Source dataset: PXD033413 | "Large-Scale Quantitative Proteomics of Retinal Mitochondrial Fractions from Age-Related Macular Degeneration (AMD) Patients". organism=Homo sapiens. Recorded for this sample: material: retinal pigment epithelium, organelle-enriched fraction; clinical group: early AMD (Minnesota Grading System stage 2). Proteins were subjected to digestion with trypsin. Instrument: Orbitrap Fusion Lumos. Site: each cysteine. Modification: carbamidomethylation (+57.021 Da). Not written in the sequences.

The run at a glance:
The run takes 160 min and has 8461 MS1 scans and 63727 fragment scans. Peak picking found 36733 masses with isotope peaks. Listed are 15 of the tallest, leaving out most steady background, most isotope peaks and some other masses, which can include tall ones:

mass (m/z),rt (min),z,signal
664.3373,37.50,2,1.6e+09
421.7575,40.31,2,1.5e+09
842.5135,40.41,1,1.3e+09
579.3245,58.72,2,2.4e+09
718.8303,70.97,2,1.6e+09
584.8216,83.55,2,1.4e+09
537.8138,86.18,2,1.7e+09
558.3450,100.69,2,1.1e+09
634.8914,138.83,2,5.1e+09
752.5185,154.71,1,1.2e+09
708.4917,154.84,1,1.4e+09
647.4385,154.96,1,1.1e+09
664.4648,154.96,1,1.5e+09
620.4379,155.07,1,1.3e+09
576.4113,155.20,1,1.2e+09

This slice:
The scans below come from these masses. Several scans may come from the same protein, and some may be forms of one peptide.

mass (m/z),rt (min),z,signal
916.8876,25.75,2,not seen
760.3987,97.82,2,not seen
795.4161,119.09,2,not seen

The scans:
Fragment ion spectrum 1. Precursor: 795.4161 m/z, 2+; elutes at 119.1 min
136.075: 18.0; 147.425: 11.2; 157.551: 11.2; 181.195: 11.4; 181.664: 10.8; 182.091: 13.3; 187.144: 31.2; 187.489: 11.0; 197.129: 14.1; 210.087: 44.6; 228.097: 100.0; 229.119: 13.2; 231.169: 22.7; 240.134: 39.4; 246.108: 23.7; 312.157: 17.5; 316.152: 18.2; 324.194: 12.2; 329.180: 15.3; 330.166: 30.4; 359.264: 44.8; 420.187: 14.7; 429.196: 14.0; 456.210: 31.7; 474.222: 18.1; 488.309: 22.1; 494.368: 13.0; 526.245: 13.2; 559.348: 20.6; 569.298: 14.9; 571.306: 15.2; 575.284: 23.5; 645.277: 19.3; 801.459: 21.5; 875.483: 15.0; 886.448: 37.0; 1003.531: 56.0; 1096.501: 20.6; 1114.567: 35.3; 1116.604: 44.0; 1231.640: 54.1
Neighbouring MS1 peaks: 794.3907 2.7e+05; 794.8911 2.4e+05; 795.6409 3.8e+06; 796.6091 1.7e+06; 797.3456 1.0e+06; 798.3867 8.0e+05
Peak assignments: 231.169 [y2 +LV], 359.264 [y3 +K], 488.309 [y4 +E], 559.348 [y5 +A], 801.459 [y7 +LE], 1003.531 [y9 +SD], 1116.604 [y10 +L], 1231.640 [y11 +D], 246.108 [b3 +GST], 474.222 [b5 +LD], 228.097 [b3-H2O], 456.210 [b5-H2O], 569.298 [b6-H2O], 229.119 [int. LD], 312.157 [int. TLD-H2O], 316.152 [int. DLS], 329.180 [int. AEK], 330.166 [int. TLD], 429.196 [int. DLEA]
Proposed sequence: GSTLDLSDLEAEKLV
Estimated probability: 99%
Protein: Stearoyl-CoA desaturase (SCD, O00767)

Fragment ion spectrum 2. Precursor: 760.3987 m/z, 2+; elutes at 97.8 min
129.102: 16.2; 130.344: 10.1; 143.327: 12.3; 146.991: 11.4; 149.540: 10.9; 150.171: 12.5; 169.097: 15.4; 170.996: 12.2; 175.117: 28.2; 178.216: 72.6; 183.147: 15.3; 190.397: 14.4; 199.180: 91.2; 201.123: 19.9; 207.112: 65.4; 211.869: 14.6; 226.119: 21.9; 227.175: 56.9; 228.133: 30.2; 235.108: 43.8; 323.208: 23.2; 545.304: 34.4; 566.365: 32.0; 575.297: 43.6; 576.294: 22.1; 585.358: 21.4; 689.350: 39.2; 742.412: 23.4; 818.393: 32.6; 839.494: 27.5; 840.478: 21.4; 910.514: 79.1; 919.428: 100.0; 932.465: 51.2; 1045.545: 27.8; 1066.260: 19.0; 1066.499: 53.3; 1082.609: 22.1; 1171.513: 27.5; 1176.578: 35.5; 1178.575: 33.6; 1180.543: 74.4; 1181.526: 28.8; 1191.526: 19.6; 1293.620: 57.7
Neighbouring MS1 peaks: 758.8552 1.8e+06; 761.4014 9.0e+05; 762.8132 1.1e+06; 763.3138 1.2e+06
Peak assignments: 175.117 [y1 +R], 575.297 [y5], 689.350 [y6 +N], 818.393 [y7 +E], 919.428 [y8 +T], 1066.499 [y9 +F], 1180.543 [y10 +N], 1293.620 [y11 +I], 227.175 [b2 +LI], 199.180 [a2]
Proposed sequence: LIINFTENPAMTR
Estimated probability: 99%
Protein: Armadillo repeat-containing X-linked protein 1 (ARMCX1, Q9P291)

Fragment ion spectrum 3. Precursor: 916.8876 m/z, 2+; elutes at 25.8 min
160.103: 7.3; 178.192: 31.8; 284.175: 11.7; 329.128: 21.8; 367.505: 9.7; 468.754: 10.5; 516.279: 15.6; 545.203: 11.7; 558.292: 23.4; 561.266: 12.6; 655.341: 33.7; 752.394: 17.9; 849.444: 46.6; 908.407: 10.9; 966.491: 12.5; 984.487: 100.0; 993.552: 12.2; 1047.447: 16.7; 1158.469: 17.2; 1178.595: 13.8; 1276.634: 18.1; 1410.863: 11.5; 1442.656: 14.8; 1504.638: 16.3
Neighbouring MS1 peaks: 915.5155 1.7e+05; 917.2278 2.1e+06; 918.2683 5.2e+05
Peak assignments: 284.175 [y2 +HK], 1047.447 [y9], 1504.638 [y13], 329.128 [b3 +CPA], 545.203 [b5 +SE], 1158.469 [y10-NH3]
Proposed sequence: CPASEIQCGSGECIHK
Estimated probability: 90%
Protein: Very low-density lipoprotein receptor (VLDLR, P98155)

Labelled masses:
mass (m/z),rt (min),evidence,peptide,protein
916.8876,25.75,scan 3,CPASEIQCGSGECIHK,VLDLR
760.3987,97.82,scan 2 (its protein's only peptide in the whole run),LIINFTENPAMTR,ARMCX1 (rests on one peptide)
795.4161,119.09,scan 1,GSTLDLSDLEAEKLV,SCD